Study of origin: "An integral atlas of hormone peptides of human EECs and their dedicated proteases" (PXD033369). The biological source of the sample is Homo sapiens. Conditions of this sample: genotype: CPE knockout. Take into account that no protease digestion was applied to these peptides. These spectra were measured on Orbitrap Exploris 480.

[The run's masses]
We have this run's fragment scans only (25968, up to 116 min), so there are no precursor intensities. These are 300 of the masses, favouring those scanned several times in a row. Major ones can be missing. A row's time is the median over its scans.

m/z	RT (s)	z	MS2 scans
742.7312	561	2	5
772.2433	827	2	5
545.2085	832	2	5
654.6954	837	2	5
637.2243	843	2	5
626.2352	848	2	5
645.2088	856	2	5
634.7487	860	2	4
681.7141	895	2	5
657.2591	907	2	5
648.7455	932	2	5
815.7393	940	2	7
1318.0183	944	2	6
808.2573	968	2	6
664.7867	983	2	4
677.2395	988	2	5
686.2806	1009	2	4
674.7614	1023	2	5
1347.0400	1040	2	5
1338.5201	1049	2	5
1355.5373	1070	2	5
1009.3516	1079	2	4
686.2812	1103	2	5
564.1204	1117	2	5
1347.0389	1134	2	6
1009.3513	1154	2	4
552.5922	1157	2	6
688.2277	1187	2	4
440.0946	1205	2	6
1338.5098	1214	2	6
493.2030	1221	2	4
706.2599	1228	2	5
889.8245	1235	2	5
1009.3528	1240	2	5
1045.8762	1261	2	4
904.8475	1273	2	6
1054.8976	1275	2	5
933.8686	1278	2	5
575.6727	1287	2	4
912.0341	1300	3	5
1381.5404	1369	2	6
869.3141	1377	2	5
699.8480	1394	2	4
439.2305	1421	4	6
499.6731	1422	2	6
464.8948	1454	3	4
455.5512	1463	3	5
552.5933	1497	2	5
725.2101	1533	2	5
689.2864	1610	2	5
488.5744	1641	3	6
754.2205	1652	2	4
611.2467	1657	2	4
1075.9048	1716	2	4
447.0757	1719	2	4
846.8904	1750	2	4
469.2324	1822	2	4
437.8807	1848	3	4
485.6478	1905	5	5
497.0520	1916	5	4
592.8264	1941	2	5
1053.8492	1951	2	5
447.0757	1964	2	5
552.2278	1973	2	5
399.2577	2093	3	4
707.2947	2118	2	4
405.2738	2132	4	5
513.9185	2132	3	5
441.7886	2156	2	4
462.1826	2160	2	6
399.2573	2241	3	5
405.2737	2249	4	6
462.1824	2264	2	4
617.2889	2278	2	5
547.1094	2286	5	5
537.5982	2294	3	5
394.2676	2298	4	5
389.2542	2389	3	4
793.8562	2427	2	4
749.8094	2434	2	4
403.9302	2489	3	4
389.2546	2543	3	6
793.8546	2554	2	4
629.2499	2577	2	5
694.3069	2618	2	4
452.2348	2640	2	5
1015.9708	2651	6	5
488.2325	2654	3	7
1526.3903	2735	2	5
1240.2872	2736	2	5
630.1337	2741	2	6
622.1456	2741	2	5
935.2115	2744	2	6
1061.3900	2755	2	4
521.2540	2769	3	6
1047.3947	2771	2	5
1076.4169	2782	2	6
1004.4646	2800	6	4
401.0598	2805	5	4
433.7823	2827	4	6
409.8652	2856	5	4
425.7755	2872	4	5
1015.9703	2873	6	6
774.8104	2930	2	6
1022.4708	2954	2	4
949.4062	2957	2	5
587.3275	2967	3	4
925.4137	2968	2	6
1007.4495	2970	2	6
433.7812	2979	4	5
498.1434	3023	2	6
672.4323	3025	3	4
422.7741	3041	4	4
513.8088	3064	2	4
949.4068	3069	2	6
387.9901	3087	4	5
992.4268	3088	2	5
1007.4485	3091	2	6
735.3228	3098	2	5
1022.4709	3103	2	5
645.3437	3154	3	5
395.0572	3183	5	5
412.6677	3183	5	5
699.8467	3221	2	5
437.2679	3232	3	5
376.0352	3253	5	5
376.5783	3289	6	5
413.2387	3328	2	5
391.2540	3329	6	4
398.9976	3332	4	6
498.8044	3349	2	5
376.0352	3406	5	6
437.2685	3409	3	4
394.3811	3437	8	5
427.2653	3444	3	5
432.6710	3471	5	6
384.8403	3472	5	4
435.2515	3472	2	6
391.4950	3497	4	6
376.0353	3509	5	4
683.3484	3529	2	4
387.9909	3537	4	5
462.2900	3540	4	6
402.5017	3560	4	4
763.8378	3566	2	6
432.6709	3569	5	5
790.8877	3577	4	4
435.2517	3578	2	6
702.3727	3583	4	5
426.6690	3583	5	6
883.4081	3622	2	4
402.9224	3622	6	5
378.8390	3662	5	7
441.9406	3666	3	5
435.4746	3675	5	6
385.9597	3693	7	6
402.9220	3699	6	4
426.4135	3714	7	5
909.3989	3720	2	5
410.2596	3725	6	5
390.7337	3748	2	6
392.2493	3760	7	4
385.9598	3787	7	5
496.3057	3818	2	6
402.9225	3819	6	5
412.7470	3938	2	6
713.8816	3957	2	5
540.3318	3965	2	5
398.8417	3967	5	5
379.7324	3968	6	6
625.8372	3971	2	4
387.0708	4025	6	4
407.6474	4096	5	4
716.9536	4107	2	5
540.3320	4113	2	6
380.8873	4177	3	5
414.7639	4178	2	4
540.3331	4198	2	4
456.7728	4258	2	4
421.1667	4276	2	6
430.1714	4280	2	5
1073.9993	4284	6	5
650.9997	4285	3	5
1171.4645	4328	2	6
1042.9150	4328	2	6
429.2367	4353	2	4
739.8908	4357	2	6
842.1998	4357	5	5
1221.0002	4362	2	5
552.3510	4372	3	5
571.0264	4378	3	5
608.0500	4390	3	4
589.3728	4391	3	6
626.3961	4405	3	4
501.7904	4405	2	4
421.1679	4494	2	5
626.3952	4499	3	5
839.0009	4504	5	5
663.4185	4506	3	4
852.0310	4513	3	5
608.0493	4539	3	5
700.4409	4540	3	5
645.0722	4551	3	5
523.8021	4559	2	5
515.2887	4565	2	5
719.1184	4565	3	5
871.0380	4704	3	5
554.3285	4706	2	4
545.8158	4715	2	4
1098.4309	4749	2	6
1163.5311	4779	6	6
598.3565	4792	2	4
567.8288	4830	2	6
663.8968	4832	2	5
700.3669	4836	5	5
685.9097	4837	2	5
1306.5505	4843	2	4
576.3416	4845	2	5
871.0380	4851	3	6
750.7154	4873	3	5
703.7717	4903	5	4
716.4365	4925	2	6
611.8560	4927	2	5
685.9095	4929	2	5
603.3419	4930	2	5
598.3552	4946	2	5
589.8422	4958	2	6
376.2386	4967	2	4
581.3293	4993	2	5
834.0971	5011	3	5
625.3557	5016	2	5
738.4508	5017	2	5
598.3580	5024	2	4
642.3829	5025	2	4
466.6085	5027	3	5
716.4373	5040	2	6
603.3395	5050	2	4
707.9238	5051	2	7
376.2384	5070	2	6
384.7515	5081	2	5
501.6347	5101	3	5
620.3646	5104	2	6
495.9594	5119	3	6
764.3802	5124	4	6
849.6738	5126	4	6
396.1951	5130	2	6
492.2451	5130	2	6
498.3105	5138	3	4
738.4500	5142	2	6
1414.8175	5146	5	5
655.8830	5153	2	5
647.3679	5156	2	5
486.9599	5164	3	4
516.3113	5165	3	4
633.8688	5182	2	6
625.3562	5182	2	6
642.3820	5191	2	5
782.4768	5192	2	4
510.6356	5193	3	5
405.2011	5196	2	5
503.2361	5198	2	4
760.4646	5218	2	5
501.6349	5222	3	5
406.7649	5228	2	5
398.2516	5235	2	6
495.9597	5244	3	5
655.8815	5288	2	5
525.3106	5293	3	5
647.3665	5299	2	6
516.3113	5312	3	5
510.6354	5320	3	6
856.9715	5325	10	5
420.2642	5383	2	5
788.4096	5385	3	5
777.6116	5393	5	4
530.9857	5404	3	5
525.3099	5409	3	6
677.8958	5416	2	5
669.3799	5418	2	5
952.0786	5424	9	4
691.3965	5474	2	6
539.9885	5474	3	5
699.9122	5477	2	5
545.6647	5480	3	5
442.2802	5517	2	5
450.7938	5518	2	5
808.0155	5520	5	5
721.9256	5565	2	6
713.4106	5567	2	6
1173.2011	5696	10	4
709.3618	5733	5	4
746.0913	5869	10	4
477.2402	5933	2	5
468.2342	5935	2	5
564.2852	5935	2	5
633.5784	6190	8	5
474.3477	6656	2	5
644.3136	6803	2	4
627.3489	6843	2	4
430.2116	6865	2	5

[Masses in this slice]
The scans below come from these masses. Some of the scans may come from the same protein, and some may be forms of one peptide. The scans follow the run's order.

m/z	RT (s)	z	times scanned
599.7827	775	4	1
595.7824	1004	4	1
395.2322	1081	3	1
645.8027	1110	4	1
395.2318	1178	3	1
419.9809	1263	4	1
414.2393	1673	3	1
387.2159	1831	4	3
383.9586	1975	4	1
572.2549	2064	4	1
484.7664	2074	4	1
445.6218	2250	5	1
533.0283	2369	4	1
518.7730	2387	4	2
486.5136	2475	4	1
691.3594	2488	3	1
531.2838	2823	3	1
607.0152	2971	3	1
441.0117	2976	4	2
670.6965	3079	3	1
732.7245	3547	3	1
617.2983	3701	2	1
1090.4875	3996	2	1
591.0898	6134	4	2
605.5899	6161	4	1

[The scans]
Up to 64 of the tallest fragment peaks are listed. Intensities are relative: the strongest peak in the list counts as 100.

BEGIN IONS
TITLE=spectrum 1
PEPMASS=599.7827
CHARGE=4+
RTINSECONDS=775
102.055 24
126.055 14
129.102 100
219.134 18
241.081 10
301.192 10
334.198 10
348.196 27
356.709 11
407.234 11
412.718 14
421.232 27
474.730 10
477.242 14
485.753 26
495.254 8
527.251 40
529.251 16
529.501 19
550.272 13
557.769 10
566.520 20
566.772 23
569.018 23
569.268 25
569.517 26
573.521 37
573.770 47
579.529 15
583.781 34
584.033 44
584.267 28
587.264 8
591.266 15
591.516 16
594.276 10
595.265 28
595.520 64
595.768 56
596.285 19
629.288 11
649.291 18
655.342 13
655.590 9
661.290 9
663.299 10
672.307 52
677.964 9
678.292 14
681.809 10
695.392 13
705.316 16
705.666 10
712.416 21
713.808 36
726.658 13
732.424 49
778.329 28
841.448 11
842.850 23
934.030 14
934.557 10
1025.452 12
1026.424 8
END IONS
Interpretation: KRLEGQEEEEDNRDSSM[+15.9949]KLS, 90%
Peak identities:
219.134	y2
527.251	y9 2+
649.291	y11 2+
713.808	y12 2+
778.329	y13 2+
842.850	y14 2+
712.416	b6
356.709	b6 2+
841.448	b7
421.232	b7 2+
485.753	b8 2+
550.272	b9 2+
672.307	b11 2+
1025.452	b17 2+
726.658	b18 3+
477.242	y4-NH3
495.254	y9-CH4SO 2+
681.809	y12-CH4SO 2+
695.392	b6-NH3
348.196	b6-NH3 2+
412.718	b7-NH3 2+
663.299	b11-H2O 2+
583.781	parent-CH4SO 4+
595.520	parent-NH3 4+
102.055	imm E
584.033	parent-CH4SO 4+ 13C
595.768	parent-NH3 4+ 13C

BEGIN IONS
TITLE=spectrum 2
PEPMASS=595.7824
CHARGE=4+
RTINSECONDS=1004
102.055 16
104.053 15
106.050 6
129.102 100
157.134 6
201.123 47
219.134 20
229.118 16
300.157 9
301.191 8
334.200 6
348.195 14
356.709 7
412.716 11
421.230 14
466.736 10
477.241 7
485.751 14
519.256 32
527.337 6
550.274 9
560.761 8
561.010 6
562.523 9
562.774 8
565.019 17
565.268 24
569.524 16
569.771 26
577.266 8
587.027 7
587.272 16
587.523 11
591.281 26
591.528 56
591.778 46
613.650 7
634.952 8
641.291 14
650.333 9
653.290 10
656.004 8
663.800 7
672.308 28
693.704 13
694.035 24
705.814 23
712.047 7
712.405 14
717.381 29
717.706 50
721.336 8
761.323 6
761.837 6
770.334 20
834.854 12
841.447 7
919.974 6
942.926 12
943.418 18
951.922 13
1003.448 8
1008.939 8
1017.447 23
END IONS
Relative to scan 1, this peptide measures about 16.00 Da lighter. The peaks in common include scan 1's b6, b6 2+, b7, b7 2+, b8 2+, b9 2+, b11 2+ and y2. Shifted by that mass, divided by the ion's charge: scan 1's b17 2+ to 1017.447, b18 3+ to 721.336, y9 2+ to 519.256, y11 2+ to 641.291, y12 2+ to 705.814.
Interpretation: KRLEGQEEEEDNRDSSMKLS, 99%
Peak identities:
106.050	y1
219.134	y2
519.256	y9 2+
641.291	y11 2+
705.814	y12 2+
770.334	y13 2+
834.854	y14 2+
712.405	b6
356.709	b6 2+
841.447	b7
421.230	b7 2+
485.751	b8 2+
550.274	b9 2+
672.308	b11 2+
951.922	b16 2+
634.952	b16 3+
1017.447	b17 2+
721.336	b18 3+
201.123	y2-H2O
761.323	y13-H2O 2+
348.195	b6-NH3 2+
412.716	b7-NH3 2+
477.241	b8-NH3 2+
663.800	b11-NH3 2+
942.926	b16-H2O 2+
943.418	b16-NH3 2+
1008.939	b17-NH3 2+
591.281	parent-H2O 4+
591.528	parent-NH3 4+
300.157	int LEG
102.055	imm E
104.053	imm M
591.778	parent-NH3 4+ 13C

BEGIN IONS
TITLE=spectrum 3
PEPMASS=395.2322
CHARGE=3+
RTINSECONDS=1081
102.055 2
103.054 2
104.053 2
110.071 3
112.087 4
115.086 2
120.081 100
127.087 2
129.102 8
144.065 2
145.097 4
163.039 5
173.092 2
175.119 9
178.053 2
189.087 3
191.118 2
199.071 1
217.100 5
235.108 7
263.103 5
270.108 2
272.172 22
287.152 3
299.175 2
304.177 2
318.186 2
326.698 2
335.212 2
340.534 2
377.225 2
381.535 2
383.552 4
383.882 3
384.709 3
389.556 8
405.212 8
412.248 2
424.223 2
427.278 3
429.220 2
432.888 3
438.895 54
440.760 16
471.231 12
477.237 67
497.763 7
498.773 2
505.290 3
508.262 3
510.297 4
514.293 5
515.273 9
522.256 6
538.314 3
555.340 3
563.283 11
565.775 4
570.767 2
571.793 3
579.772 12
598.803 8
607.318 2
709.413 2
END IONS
Interpretation: FRGPGPQLRR, 85%
Peak identities:
175.119	y1
335.212	y5 2+
412.248	y7 2+
440.760	y8 2+
304.177	b2
515.273	b5
505.290	b9 2+
427.278	y3-NH3
555.340	y4-NH3
326.698	y5-NH3 2+
709.413	y6-NH3
510.297	y9-NH3 2+
287.152	b2-NH3
389.556	parent-NH3 3+
112.087	imm R-NH3
120.081	imm F

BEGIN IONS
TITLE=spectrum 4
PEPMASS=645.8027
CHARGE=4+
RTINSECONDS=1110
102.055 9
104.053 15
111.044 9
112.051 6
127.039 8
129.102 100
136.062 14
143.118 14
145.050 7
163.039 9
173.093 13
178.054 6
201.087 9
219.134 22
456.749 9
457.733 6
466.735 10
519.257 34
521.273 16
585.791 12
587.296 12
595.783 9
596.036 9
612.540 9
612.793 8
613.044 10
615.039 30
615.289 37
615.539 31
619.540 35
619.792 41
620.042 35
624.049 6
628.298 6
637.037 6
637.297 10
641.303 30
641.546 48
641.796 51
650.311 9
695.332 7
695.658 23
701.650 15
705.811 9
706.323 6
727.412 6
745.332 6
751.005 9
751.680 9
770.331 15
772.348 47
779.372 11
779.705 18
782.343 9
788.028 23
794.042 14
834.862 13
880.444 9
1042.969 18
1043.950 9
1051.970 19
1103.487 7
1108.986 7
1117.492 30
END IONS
Against scan 2, the neutral mass is about 200.08 Da heavier. The peaks in common include scan 2's y2, y9 2+, y11 2+, y12 2+, y13 2+ and y14 2+. Shifted by that mass, divided by the ion's charge: that scan's b6 2+ to 456.749 (b8 2+ here), b7 2+ to 521.273 (b9 2+ here), b8 2+ to 585.791 (b10 2+ here), b9 2+ to 650.311 (b11 2+ here), b11 2+ to 772.348 (b13 2+ here).
Interpretation: AEKRLEGQEEEEDNRDSSMKLS, 90%
Peak identities:
219.134	y2
519.257	y9 2+
641.303	y11 2+
705.811	y12 2+
770.331	y13 2+
834.862	y14 2+
794.042	y20 3+
595.783	y20 4+
201.087	b2
727.412	b6
456.749	b8 2+
521.273	b9 2+
585.791	b10 2+
650.311	b11 2+
772.348	b13 2+
1051.970	b18 2+
701.650	b18 3+
1117.492	b19 2+
745.332	b19 3+
788.028	b20 3+
641.796	b11-NH3 2+
706.323	b12-NH3 2+
1042.969	b18-H2O 2+
1108.986	b19-NH3 2+
173.093	a2
641.546	parent-NH3 4+
102.055	imm E
104.053	imm M
596.036	y20 4+ 13C

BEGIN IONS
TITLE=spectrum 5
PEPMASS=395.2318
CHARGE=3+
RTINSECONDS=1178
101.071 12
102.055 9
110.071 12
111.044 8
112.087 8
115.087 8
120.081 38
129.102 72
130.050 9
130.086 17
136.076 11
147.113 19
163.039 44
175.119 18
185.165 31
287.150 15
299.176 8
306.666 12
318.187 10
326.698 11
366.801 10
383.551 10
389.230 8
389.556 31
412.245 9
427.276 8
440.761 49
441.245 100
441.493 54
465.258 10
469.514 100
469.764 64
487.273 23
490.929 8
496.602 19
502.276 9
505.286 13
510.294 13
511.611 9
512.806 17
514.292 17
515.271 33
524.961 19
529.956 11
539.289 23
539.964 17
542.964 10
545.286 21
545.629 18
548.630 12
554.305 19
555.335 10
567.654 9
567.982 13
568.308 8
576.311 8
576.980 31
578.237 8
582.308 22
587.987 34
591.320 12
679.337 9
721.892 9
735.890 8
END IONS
Same precursor as scan 3, but 2 min later. Recurring here: that scan's b5, b9 2+, y1, y7 2+ and y8 2+.
Interpretation: FRGPGPQLRR, 90%
Peak identities:
175.119	y1
412.245	y7 2+
440.761	y8 2+
515.271	b5
306.666	b6 2+
505.286	b9 2+
427.276	y3-NH3
555.335	y4-NH3
326.698	y5-NH3 2+
510.294	y9-NH3 2+
287.150	b2-NH3
389.230	parent-H2O 3+
389.556	parent-NH3 3+
101.071	imm Q
112.087	imm R-NH3
120.081	imm F

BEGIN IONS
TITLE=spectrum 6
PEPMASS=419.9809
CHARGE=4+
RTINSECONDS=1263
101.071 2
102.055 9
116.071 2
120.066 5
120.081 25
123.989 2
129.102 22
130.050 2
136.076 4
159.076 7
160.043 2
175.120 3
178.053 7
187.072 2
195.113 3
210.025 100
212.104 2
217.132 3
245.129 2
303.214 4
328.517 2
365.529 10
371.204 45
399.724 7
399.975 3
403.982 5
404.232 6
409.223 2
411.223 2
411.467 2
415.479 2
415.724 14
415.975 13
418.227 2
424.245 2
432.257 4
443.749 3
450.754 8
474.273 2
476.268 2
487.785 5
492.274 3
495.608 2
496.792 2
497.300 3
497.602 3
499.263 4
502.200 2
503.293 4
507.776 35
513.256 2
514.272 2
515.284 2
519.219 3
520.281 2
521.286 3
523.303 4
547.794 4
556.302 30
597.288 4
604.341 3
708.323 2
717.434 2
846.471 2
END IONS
Interpretation: KM[+15.9949]DQLAKELTAEKR, 90%
Peak identities:
175.120	y1
303.214	y2
432.257	y3
503.293	y4
604.341	y5
846.471	y7
487.785	y8 2+
523.303	y9 2+
519.219	b4
502.200	b4-NH3
403.982	parent-CH4SO 4+
415.479	parent-H2O 4+
415.724	parent-NH3 4+
101.071	imm Q
102.055	imm E
404.232	parent-CH4SO 4+ 13C
415.975	parent-NH3 4+ 13C

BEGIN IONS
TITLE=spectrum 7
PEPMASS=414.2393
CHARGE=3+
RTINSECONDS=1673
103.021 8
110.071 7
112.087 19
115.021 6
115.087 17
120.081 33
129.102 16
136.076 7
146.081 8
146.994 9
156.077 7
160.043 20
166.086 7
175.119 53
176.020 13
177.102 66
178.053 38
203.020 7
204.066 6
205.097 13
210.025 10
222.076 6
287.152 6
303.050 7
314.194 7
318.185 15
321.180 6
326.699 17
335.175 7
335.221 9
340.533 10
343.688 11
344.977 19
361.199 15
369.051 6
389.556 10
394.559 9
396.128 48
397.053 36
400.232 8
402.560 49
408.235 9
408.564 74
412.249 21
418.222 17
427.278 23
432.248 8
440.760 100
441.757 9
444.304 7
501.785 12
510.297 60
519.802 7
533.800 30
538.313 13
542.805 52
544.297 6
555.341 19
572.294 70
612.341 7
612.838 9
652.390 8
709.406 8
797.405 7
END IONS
Against scan 3, the neutral mass is about 57.02 Da heavier. Recurring here: that scan's y1, y7 2+ and y8 2+. Shifted by that mass, divided by the ion's charge: scan 3's b2 to 361.199 (b3 here), b5 to 572.294 (b6 here), b9 2+ to 533.800 (b10 2+ here).
Interpretation: GFRGPGPQLRR, 99%
Peak identities:
175.119	y1
444.304	y3
412.249	y7 2+
440.760	y8 2+
205.097	b2
361.199	b3
418.222	b4
572.294	b6
335.175	b7 2+
797.405	b8
533.800	b10 2+
314.194	y2-NH3
427.278	y3-NH3
555.341	y4-NH3
652.390	y5-NH3
326.699	y5-NH3 2+
709.406	y6-NH3
432.248	y8-NH3 2+
510.297	y9-NH3 2+
177.102	a2
544.297	a6
408.235	parent-H2O 3+
408.564	parent-NH3 3+
112.087	imm R-NH3
120.081	imm F

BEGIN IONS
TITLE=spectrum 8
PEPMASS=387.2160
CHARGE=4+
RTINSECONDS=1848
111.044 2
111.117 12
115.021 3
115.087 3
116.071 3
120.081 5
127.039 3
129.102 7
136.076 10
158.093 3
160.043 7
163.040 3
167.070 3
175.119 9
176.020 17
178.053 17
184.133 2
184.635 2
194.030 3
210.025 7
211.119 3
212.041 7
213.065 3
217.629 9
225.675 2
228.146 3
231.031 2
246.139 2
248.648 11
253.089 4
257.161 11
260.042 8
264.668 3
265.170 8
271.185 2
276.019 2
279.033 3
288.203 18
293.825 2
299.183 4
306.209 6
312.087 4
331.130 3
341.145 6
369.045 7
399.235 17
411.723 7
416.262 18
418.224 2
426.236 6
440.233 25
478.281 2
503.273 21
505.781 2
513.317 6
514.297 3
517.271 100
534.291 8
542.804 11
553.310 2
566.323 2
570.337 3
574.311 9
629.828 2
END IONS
Interpretation: ARAYGFRGPGPQLR, 99%
Peak identities:
175.119	y1
288.203	y2
416.262	y3
513.317	y4
257.161	y4 2+
570.337	y5
514.297	y9 2+
542.804	y10 2+
228.146	b2
299.183	b3
411.723	b7 2+
440.233	b8 2+
293.825	b8 3+
517.271	b10 2+
629.828	b12 2+
158.093	y1-NH3
399.235	y3-NH3
248.648	y4-NH3 2+
553.310	y5-NH3
505.781	y9-NH3 2+
534.291	y10-NH3 2+
211.119	b2-NH3
271.185	a3
120.081	imm F
136.076	imm Y

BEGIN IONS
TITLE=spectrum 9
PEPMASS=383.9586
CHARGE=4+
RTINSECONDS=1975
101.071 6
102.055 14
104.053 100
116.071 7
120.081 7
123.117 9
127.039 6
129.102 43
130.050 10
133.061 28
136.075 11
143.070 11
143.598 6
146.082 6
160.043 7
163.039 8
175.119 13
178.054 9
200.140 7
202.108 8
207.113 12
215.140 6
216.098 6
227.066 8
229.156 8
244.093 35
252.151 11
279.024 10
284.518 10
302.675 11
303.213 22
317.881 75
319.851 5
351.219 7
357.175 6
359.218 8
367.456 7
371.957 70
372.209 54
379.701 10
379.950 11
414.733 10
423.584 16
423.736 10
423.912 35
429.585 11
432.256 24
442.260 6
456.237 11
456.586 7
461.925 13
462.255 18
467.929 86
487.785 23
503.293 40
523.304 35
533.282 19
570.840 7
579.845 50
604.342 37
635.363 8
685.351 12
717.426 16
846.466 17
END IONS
Against scan 6, the neutral mass is about 144.09 Da lighter. Shared peaks include scan 6's y1, y2, y3, y4, y5, y7, y8 2+ and y9 2+.
Interpretation: MDQLAKELTAEKR, 99%
Peak identities:
175.119	y1
303.213	y2
432.256	y3
503.293	y4
252.151	y4 2+
604.342	y5
302.675	y5 2+
717.426	y6
359.218	y6 2+
846.466	y7
423.736	y7 2+
487.785	y8 2+
523.304	y9 2+
579.845	y10 2+
429.585	y11 3+
467.929	y12 3+
143.598	y2-NH3 2+
414.733	y7-H2O 2+
570.840	y10-H2O 2+
635.363	y11-NH3 2+
456.237	b8-H2O 2+
379.701	parent-NH3 4+
200.140	int AK
215.140	int LT
216.098	int DQ-CO
244.093	int DQ
357.175	int DQL
101.071	imm Q
102.055	imm E
104.053	imm M
379.950	parent-NH3 4+ 13C

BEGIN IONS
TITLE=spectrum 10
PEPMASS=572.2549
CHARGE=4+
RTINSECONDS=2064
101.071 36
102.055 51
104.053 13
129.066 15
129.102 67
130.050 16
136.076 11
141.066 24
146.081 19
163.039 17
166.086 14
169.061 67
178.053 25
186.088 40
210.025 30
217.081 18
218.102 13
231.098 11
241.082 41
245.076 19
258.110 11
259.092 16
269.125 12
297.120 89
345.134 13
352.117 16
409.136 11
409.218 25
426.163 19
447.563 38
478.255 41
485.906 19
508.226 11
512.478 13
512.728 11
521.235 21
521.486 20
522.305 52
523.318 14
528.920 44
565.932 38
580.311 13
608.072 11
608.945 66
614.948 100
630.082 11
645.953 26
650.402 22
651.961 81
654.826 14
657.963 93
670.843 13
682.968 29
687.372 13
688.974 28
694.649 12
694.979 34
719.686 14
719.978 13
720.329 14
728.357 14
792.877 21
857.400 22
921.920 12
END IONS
Interpretation: EGQEEEEDNRDSSMKLSFR, 99%
Peak identities:
409.218	y3
522.305	y4
650.402	y5
478.255	y8 2+
670.843	y11 2+
447.563	y11 3+
728.357	y12 2+
485.906	y12 3+
792.877	y13 2+
528.920	y13 3+
857.400	y14 2+
921.920	y15 2+
614.948	y15 3+
657.963	y16 3+
169.061	b2-H2O
297.120	b3-H2O
426.163	b4-H2O
102.055	a1
186.088	int GQ
217.081	int ED-CO
231.098	int EE-CO
241.082	int EE-H2O
245.076	int ED
258.110	int QE
259.092	int EE
101.071	imm Q
104.053	imm M

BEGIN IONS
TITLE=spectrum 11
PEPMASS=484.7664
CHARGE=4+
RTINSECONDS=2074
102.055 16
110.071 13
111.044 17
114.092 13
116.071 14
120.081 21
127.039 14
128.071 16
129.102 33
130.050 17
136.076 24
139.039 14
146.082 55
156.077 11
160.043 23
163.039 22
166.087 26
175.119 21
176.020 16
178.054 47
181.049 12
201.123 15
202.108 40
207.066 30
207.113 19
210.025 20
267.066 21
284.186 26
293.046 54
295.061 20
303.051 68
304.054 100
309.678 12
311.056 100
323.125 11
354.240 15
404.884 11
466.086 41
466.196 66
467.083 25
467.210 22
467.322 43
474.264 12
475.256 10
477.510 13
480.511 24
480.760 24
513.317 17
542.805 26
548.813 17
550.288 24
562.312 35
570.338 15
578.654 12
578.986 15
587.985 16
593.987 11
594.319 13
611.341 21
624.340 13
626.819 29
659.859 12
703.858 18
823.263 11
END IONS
Compared with scan 8, this peptide measures about 390.20 Da heavier. Recurring here: that scan's y1, y4, y5 and y10 2+.
Interpretation: SFRARAYGFRGPGPQLR, 99%
Peak identities:
175.119	y1
513.317	y4
570.338	y5
542.805	y10 2+
624.340	y11 2+
659.859	y12 2+
309.678	b5 2+
404.884	b10 3+
475.256	b13 3+
550.288	b15 3+
587.985	b16 3+
626.819	b11-NH3 2+
703.858	b13-NH3 2+
207.113	a2
480.511	parent-NH3 4+
120.081	imm F
136.076	imm Y
480.760	parent-NH3 4+ 13C

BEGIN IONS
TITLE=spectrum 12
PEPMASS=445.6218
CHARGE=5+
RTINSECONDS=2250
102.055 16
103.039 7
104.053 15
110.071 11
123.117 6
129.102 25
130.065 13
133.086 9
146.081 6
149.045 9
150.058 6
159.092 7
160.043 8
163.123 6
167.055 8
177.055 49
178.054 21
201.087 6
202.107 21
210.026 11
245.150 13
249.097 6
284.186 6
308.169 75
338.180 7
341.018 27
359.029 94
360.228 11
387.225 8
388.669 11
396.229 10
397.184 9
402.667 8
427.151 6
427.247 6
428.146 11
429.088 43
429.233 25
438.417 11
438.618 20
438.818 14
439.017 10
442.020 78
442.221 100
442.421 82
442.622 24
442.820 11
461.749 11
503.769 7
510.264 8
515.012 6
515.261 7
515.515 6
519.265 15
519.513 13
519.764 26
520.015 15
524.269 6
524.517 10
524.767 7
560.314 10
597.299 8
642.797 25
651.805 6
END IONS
Interpretation: EERLSKEWEDSKRWSKM, 60%
Peak identities:
150.058	y1
461.749	y7 2+
308.169	y7 3+
519.265	y8 2+
651.805	b10 2+
397.184	b3-H2O
510.264	b4-H2O
597.299	b5-H2O
642.797	b10-H2O 2+
102.055	a1
442.020	parent-H2O 5+
442.221	parent-NH3 5+
104.053	imm M
159.092	imm W
442.421	parent-NH3 5+ 13C
442.622	parent-NH3 5+ 13C2
442.820	parent-NH3 5+ 13C3

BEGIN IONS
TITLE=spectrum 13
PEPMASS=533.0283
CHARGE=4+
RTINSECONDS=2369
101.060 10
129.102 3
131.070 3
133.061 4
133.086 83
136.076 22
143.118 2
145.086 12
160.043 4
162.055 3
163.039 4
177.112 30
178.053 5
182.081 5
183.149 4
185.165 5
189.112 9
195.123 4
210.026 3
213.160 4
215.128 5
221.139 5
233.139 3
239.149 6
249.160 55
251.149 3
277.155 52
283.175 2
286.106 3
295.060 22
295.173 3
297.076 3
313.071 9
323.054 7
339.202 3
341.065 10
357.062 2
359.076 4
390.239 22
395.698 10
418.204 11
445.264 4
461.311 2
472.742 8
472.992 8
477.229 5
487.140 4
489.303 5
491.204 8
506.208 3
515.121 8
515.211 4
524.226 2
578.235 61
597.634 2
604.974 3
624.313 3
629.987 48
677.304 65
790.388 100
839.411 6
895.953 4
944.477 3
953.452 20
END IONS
Interpretation: AGLPLQVRGYPEEKKEEEG, 60%
Peak identities:
839.411	y14 2+
895.953	y15 2+
597.634	y15 3+
944.477	y16 2+
629.987	y16 3+
472.742	y16 4+
339.202	b4
136.076	imm Y
472.992	y16 4+ 13C

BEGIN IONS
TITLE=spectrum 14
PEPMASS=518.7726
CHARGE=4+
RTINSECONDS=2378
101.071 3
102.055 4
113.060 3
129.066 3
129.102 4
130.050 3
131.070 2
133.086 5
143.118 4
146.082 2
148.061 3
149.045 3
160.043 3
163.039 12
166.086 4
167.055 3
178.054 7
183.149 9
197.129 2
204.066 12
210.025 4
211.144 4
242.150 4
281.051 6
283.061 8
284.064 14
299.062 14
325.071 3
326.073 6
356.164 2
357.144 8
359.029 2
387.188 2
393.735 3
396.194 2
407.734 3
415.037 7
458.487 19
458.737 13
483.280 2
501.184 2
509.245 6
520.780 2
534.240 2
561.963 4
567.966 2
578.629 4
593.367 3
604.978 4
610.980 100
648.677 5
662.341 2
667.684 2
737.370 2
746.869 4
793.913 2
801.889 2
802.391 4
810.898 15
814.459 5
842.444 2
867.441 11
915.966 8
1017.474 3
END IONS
Interpretation: AGLPLQVRGYPEEKKEEE, 99%
Peak identities:
148.061	y1
534.240	y4
662.341	y5
396.194	y6 2+
1017.474	y8
509.245	y8 2+
746.869	y12 2+
810.898	y13 2+
867.441	y14 2+
578.629	y14 3+
915.966	y15 2+
610.980	y15 3+
458.487	y15 4+
648.677	y16 3+
667.684	y17 3+
129.066	b2
242.150	b3
130.050	y1-H2O
387.188	y6-H2O 2+
801.889	y13-H2O 2+
802.391	y13-NH3 2+
101.071	a2
183.149	int LP-CO
211.144	int LP
102.055	imm E
458.737	y15 4+ 13C

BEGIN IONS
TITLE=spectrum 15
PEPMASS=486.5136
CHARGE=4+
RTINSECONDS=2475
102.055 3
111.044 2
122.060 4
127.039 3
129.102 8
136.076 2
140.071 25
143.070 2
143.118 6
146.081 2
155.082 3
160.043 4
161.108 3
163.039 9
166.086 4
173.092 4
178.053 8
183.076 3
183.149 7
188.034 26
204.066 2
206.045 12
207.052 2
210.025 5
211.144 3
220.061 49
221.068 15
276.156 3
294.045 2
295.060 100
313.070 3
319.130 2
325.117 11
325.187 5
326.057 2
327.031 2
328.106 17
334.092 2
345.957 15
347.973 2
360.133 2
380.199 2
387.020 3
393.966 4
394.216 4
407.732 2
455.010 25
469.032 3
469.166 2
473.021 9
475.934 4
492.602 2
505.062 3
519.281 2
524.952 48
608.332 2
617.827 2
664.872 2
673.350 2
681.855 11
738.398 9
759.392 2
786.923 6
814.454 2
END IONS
Interpretation: EAGLPLQVRGYPEEKKE, 90%
Peak identities:
276.156	y2
759.392	y6
380.199	y6 2+
617.827	y10 2+
681.855	y11 2+
738.398	y12 2+
492.602	y12 3+
786.923	y13 2+
524.952	y13 3+
183.076	b2-H2O
102.055	a1
173.092	a2
136.076	imm Y

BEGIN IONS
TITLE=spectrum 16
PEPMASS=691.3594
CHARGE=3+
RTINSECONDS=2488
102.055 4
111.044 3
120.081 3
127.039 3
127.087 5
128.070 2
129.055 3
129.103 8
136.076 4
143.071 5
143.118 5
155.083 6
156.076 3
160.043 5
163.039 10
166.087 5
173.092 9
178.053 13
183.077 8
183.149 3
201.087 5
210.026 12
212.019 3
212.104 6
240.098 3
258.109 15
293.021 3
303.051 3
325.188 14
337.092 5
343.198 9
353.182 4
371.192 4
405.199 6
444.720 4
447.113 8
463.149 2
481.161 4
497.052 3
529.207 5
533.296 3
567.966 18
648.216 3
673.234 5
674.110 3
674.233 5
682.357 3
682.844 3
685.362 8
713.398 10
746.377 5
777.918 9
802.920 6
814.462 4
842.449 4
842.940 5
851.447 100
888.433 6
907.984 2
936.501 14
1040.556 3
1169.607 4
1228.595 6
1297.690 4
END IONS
Against scan 15, this peptide measures about 129.03 Da heavier. Shifted by that mass, divided by the ion's charge: scan 15's y6 to 888.433 (y7 here), y6 2+ to 444.720 (y7 2+ here), y11 2+ to 746.377 (y12 2+ here), y12 2+ to 802.920 (y13 2+ here), y13 2+ to 851.447 (y14 2+ here).
Interpretation: EAGLPLQVRGYPEEKKEE, 99%
Peak identities:
405.199	y3
533.296	y4
888.433	y7
444.720	y7 2+
746.377	y12 2+
802.920	y13 2+
851.447	y14 2+
907.984	y15 2+
936.501	y16 2+
201.087	b2
258.109	b3
371.192	b4
842.449	y14-H2O 2+
842.940	y14-NH3 2+
183.077	b2-H2O
240.098	b3-H2O
353.182	b4-H2O
102.055	a1
173.092	a2
343.198	a4
685.362	parent-H2O 3+
136.076	imm Y

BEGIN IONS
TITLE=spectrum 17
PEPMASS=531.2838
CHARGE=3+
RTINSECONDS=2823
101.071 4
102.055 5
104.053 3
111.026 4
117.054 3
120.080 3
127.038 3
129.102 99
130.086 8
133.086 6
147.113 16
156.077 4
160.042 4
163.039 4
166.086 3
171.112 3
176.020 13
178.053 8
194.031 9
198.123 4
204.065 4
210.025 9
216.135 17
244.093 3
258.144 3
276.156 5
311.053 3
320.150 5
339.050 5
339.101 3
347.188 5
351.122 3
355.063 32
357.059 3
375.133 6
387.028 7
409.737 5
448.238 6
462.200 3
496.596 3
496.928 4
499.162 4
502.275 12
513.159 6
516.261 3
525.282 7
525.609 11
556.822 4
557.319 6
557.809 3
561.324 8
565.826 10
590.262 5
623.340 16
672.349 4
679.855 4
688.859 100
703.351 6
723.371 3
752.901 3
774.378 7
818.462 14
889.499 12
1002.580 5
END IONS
Interpretation: SKMDQLAKELTAEK, 99%
Peak identities:
147.113	y1
276.156	y2
347.188	y3
448.238	y4
561.324	y5
818.462	y7
409.737	y7 2+
889.499	y8
1002.580	y9
565.826	y10 2+
688.859	y12 2+
752.901	y13 2+
502.275	y13 3+
216.135	b2
462.200	b4
590.262	b5
703.351	b6
774.378	b7
516.261	b9 2+
623.340	b11 2+
723.371	b13 2+
129.102	y1-H2O
130.086	y1-NH3
258.144	y2-H2O
672.349	y6-H2O
556.822	y10-H2O 2+
557.319	y10-NH3 2+
679.855	y12-H2O 2+
198.123	b2-H2O
525.282	parent-H2O 3+
525.609	parent-NH3 3+
244.093	int DQ
375.133	int MDQ
101.071	imm Q
102.055	imm E
104.053	imm M

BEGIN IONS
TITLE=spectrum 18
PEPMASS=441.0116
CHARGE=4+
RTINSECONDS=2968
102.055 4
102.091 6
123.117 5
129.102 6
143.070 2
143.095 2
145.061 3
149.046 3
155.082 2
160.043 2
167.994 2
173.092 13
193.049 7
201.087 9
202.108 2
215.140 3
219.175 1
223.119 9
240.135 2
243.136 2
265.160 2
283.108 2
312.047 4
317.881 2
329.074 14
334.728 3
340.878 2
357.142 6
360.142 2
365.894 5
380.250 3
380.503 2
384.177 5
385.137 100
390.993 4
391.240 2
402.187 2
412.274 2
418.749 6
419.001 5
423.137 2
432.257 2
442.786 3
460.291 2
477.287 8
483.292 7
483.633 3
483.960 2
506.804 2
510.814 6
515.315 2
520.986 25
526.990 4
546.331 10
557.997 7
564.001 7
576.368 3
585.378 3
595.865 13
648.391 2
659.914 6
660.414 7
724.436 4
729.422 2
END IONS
Interpretation: AELEKVAHQLQALRR-[-0.9840], 99%
Peak identities:
510.814	y8 2+
340.878	y8 3+
546.331	y9 2+
595.865	y10 2+
659.914	y11 2+
724.436	y12 2+
483.292	y12 3+
520.986	y13 3+
390.993	y13 4+
564.001	y14 3+
201.087	b2
173.092	a2
102.055	imm E
391.240	y13 4+ 13C
660.414	y11 2+ 13C

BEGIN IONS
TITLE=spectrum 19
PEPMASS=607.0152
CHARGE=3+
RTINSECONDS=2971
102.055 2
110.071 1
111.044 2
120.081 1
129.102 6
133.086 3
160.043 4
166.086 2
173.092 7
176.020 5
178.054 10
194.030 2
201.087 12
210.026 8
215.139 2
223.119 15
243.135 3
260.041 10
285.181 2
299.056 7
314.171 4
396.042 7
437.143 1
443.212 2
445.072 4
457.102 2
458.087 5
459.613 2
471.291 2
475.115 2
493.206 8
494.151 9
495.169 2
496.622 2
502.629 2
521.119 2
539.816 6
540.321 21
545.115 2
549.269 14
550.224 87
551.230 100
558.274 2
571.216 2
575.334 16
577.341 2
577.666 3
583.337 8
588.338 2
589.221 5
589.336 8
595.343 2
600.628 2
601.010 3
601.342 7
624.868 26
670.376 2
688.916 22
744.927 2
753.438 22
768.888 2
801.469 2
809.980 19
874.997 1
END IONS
Against scan 18, this peptide measures about 58.01 Da heavier. Shared peaks include scan 18's b2. Shifted by that mass, divided by the ion's charge: that scan's y8 2+ to 539.816 (y9 2+ here), y9 2+ to 575.334 (y10 2+ here), y10 2+ to 624.868 (y11 2+ here), y11 2+ to 688.916 (y12 2+ here), y12 2+ to 753.438 (y13 2+ here).
Interpretation: AELEKVAHQLQALRRG, 90%
Peak identities:
471.291	y8 2+
539.816	y9 2+
575.334	y10 2+
624.868	y11 2+
688.916	y12 2+
753.438	y13 2+
502.629	y13 3+
809.980	y14 2+
540.321	y14 3+
583.337	y15 3+
201.087	b2
314.171	b3
443.212	b4
670.376	b6
744.927	y13-NH3 2+
801.469	y14-NH3 2+
173.092	a2
601.010	parent-H2O 3+
601.342	parent-NH3 3+
102.055	imm E
110.071	imm H

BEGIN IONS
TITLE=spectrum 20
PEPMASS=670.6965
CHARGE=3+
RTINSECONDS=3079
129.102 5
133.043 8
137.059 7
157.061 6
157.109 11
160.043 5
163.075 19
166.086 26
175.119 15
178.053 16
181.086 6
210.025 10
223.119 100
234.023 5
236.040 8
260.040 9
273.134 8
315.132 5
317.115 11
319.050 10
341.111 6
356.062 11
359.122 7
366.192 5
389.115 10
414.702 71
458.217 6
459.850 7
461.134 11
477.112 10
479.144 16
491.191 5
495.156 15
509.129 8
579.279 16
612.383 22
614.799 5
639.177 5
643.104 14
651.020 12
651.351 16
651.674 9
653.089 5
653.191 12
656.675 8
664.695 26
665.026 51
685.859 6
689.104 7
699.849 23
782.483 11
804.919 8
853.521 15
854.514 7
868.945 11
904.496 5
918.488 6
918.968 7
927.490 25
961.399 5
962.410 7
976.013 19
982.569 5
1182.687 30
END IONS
Interpretation: RPSSREDSLEAGLPLQVR, 99%
Peak identities:
175.119	y1
612.383	y5
782.483	y7
853.521	y8
982.569	y9
1182.687	y11
927.490	y17 2+
414.702	b7 2+
458.217	b8 2+
579.279	b10 2+
614.799	b11 2+
699.849	b13 2+
804.919	b15 2+
868.945	b16 2+
918.488	b17 2+
157.109	y1-H2O
918.968	y17-NH3 2+
664.695	parent-H2O 3+
665.026	parent-NH3 3+

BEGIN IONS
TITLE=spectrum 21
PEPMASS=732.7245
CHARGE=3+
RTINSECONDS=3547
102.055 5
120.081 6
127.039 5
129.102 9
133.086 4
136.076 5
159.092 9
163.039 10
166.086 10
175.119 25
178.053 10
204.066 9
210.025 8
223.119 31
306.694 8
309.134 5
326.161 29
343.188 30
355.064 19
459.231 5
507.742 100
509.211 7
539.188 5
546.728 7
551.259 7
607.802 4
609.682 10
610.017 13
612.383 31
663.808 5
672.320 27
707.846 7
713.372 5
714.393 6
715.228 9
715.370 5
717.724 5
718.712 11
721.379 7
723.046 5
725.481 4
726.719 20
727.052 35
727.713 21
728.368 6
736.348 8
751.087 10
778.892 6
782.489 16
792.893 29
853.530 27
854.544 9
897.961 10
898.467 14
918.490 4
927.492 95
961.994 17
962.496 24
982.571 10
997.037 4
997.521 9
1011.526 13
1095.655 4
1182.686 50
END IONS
Compared with scan 20, the neutral mass is about 186.08 Da heavier. The peaks in common include scan 20's y1, y5, y7, y8, y9, y11 and y17 2+. Shifted by that mass, divided by the ion's charge: that scan's b7 2+ to 507.742 (b8 2+ here), b8 2+ to 551.259 (b9 2+ here), b10 2+ to 672.320 (b11 2+ here), b11 2+ to 707.846 (b12 2+ here), b13 2+ to 792.893 (b14 2+ here).
Interpretation: WRPSSREDSLEAGLPLQVR, 99%
Peak identities:
175.119	y1
612.383	y5
306.694	y5 2+
782.489	y7
853.530	y8
982.571	y9
1095.655	y10
1182.686	y11
927.492	y17 2+
343.188	b2
507.742	b8 2+
551.259	b9 2+
607.802	b10 2+
672.320	b11 2+
707.846	b12 2+
736.348	b13 2+
792.893	b14 2+
897.961	b16 2+
961.994	b17 2+
1011.526	b18 2+
918.490	y17-H2O 2+
997.037	y18-NH3 2+
326.161	b2-NH3
663.808	b11-NH3 2+
726.719	parent-H2O 3+
727.052	parent-NH3 3+
102.055	imm E
159.092	imm W
898.467	b16 2+ 13C
962.496	b17 2+ 13C

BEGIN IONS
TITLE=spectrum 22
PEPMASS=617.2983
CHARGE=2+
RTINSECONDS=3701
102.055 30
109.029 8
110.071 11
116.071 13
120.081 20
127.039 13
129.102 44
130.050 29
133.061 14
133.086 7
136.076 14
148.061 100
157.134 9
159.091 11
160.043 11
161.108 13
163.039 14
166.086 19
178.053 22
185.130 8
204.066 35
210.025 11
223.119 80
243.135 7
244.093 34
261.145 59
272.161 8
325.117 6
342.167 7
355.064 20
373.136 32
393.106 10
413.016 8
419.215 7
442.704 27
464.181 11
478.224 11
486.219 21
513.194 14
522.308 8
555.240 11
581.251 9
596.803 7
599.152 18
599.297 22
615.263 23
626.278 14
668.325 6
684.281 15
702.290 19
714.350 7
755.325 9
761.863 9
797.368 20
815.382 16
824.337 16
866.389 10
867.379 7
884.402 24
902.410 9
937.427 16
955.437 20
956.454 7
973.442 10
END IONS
Interpretation: DQELESLSAIE, 99%
Peak identities:
148.061	y1
261.145	y2
419.215	y4
244.093	b2
373.136	b3
486.219	b4
615.263	b5
702.290	b6
815.382	b7
902.410	b8
973.442	b9
130.050	y1-H2O
243.135	y2-H2O
684.281	b6-H2O
797.368	b7-H2O
884.402	b8-H2O
955.437	b9-H2O
272.161	int LSA
102.055	imm E

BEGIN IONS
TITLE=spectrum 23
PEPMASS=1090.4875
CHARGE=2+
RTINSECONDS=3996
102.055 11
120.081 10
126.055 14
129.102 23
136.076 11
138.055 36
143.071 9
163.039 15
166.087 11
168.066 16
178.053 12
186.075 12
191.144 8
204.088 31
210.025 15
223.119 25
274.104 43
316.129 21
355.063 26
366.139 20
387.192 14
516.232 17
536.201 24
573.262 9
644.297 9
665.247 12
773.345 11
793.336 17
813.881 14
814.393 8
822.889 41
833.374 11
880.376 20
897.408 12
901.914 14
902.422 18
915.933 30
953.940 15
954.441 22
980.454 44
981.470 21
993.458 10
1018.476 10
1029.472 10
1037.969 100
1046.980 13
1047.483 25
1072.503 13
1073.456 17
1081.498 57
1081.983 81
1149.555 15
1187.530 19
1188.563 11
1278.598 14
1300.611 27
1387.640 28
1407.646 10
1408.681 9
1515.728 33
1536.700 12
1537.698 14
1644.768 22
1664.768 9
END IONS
Interpretation: SGELEQEEERLSKEWEDS, 99%
Peak identities:
536.201	y4
665.247	y5
793.336	y6
880.376	y7
993.458	y8
1149.555	y9
1278.598	y10
1407.646	y11
1536.700	y12
1664.768	y13
897.408	y14 2+
953.940	y15 2+
1018.476	y16 2+
1046.980	y17 2+
274.104	b3
387.192	b4
516.232	b5
644.297	b6
773.345	b7
1187.530	b10
1300.611	b11
1387.640	b12
1515.728	b13
1644.768	b14
822.889	b14 2+
915.933	b15 2+
980.454	b16 2+
1037.969	b17 2+
813.881	b14-H2O 2+
814.393	b14-NH3 2+
1029.472	b17-NH3 2+
1081.498	parent-H2O 2+
1081.983	parent-NH3 2+
316.129	int EW
102.055	imm E
954.441	y15 2+ 13C
1047.483	y17 2+ 13C
1537.698	y12 13C

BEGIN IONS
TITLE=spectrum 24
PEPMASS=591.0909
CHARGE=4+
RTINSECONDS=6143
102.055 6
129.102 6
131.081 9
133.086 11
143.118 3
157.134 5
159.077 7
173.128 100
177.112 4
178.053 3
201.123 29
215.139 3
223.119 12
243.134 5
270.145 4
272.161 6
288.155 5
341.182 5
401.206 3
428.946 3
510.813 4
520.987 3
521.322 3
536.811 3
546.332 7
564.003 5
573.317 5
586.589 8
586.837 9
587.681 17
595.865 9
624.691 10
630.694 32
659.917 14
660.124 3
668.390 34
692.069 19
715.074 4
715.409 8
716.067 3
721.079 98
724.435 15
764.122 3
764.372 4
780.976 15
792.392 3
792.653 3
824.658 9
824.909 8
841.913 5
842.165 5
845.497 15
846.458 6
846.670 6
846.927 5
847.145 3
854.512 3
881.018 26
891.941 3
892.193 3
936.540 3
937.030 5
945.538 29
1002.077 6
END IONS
Relative to scan 18, this peptide measures about 600.32 Da heavier. The peaks in common include scan 18's y8 2+, y9 2+, y10 2+, y11 2+, y12 2+, y13 3+ and y14 3+.
Interpretation: SLSAIEAELEKVAHQLQALRR-[-0.9840], 99%
Peak identities:
510.813	y8 2+
546.332	y9 2+
595.865	y10 2+
659.917	y11 2+
724.435	y12 2+
780.976	y13 2+
520.987	y13 3+
845.497	y14 2+
564.003	y14 3+
881.018	y15 2+
587.681	y15 3+
945.538	y16 2+
630.694	y16 3+
1002.077	y17 2+
668.390	y17 3+
692.069	y18 3+
721.079	y19 3+
201.123	b2
288.155	b3
936.540	y16-H2O 2+
937.030	y16-NH3 2+
270.145	b3-H2O
341.182	b4-H2O
173.128	a2
586.589	parent-H2O 4+
586.837	parent-NH3 4+
131.081	int SA-CO
159.077	int SA
215.139	int IE-CO
243.134	int IE
272.161	int LSA
401.206	int SAIE
102.055	imm E
521.322	y13 3+ 13C

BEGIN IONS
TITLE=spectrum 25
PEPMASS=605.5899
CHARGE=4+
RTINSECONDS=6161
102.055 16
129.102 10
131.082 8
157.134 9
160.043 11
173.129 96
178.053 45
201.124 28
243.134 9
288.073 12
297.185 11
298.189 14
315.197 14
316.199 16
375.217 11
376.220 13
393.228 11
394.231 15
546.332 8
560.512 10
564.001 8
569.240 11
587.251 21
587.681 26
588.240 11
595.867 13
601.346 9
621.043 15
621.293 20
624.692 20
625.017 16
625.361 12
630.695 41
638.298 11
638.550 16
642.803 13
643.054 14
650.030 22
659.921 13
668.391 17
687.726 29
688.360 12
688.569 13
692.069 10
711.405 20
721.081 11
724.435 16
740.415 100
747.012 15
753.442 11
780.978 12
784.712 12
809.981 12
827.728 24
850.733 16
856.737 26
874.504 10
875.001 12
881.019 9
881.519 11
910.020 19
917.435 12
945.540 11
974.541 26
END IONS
Compared with scan 19, the neutral mass is about 600.31 Da heavier. The peaks in common include that scan's y13 2+ and y14 2+. Moved by the same mass, divided by the ion's charge: scan 19's y14 3+ to 740.415 (y20 3+ here).
Interpretation: SLSAIEAELEKVAHQLQALRRG, 90%
Peak identities:
753.442	y13 2+
809.981	y14 2+
874.504	y15 2+
910.020	y16 2+
974.541	y17 2+
650.030	y17 3+
687.726	y18 3+
711.405	y19 3+
740.415	y20 3+
201.124	b2
173.129	a2
102.055	imm E
875.001	y15 2+ 13C

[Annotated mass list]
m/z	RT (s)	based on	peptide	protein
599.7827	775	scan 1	KRLEGQEEEEDNRDSSM[+15.9949]KLS	CHGA
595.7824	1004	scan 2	KRLEGQEEEEDNRDSSMKLS	CHGA
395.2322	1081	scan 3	FRGPGPQLRR	CHGA
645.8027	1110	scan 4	AEKRLEGQEEEEDNRDSSMKLS	CHGA
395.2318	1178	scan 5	FRGPGPQLRR	CHGA
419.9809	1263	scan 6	KM[+15.9949]DQLAKELTAEKR	CHGA
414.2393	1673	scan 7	GFRGPGPQLRR	CHGA
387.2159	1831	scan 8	ARAYGFRGPGPQLR	CHGA
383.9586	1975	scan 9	MDQLAKELTAEKR	CHGA
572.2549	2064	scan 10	EGQEEEEDNRDSSMKLSFR	CHGA
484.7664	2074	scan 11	SFRARAYGFRGPGPQLR	CHGA
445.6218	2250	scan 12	EERLSKEWEDSKRWSKM (uncertain)	CHGA, if the peptide is right
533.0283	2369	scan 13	AGLPLQVRGYPEEKKEEEG (uncertain)	CHGA, if the peptide is right
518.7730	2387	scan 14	AGLPLQVRGYPEEKKEEE	CHGA
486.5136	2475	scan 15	EAGLPLQVRGYPEEKKE	CHGA
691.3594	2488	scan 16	EAGLPLQVRGYPEEKKEE	CHGA
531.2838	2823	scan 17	SKMDQLAKELTAEK	CHGA
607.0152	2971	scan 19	AELEKVAHQLQALRRG	CHGA
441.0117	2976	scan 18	AELEKVAHQLQALRR-[-0.9840]	CHGA
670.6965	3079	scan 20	RPSSREDSLEAGLPLQVR	CHGA
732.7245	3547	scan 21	WRPSSREDSLEAGLPLQVR	CHGA
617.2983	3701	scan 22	DQELESLSAIE	CHGA
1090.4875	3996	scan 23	SGELEQEEERLSKEWEDS	CHGA
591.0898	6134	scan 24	SLSAIEAELEKVAHQLQALRR-[-0.9840]	CHGA
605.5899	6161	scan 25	SLSAIEAELEKVAHQLQALRRG	CHGA

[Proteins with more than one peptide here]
- Scans 1, 2, 3, 4, 5, 6, 7, 8, 9, 10, 11, 14, 15, 16, 17, 18, 19, 20, 21, 22, 23, 24 and 25: 21 peptides of Chromogranin-A (CHGA, P10645). These scans cover residues 322-339, 343-392, 394-422 and 431-457 of its 457 residues. Scans 12 and 13 may belong here too.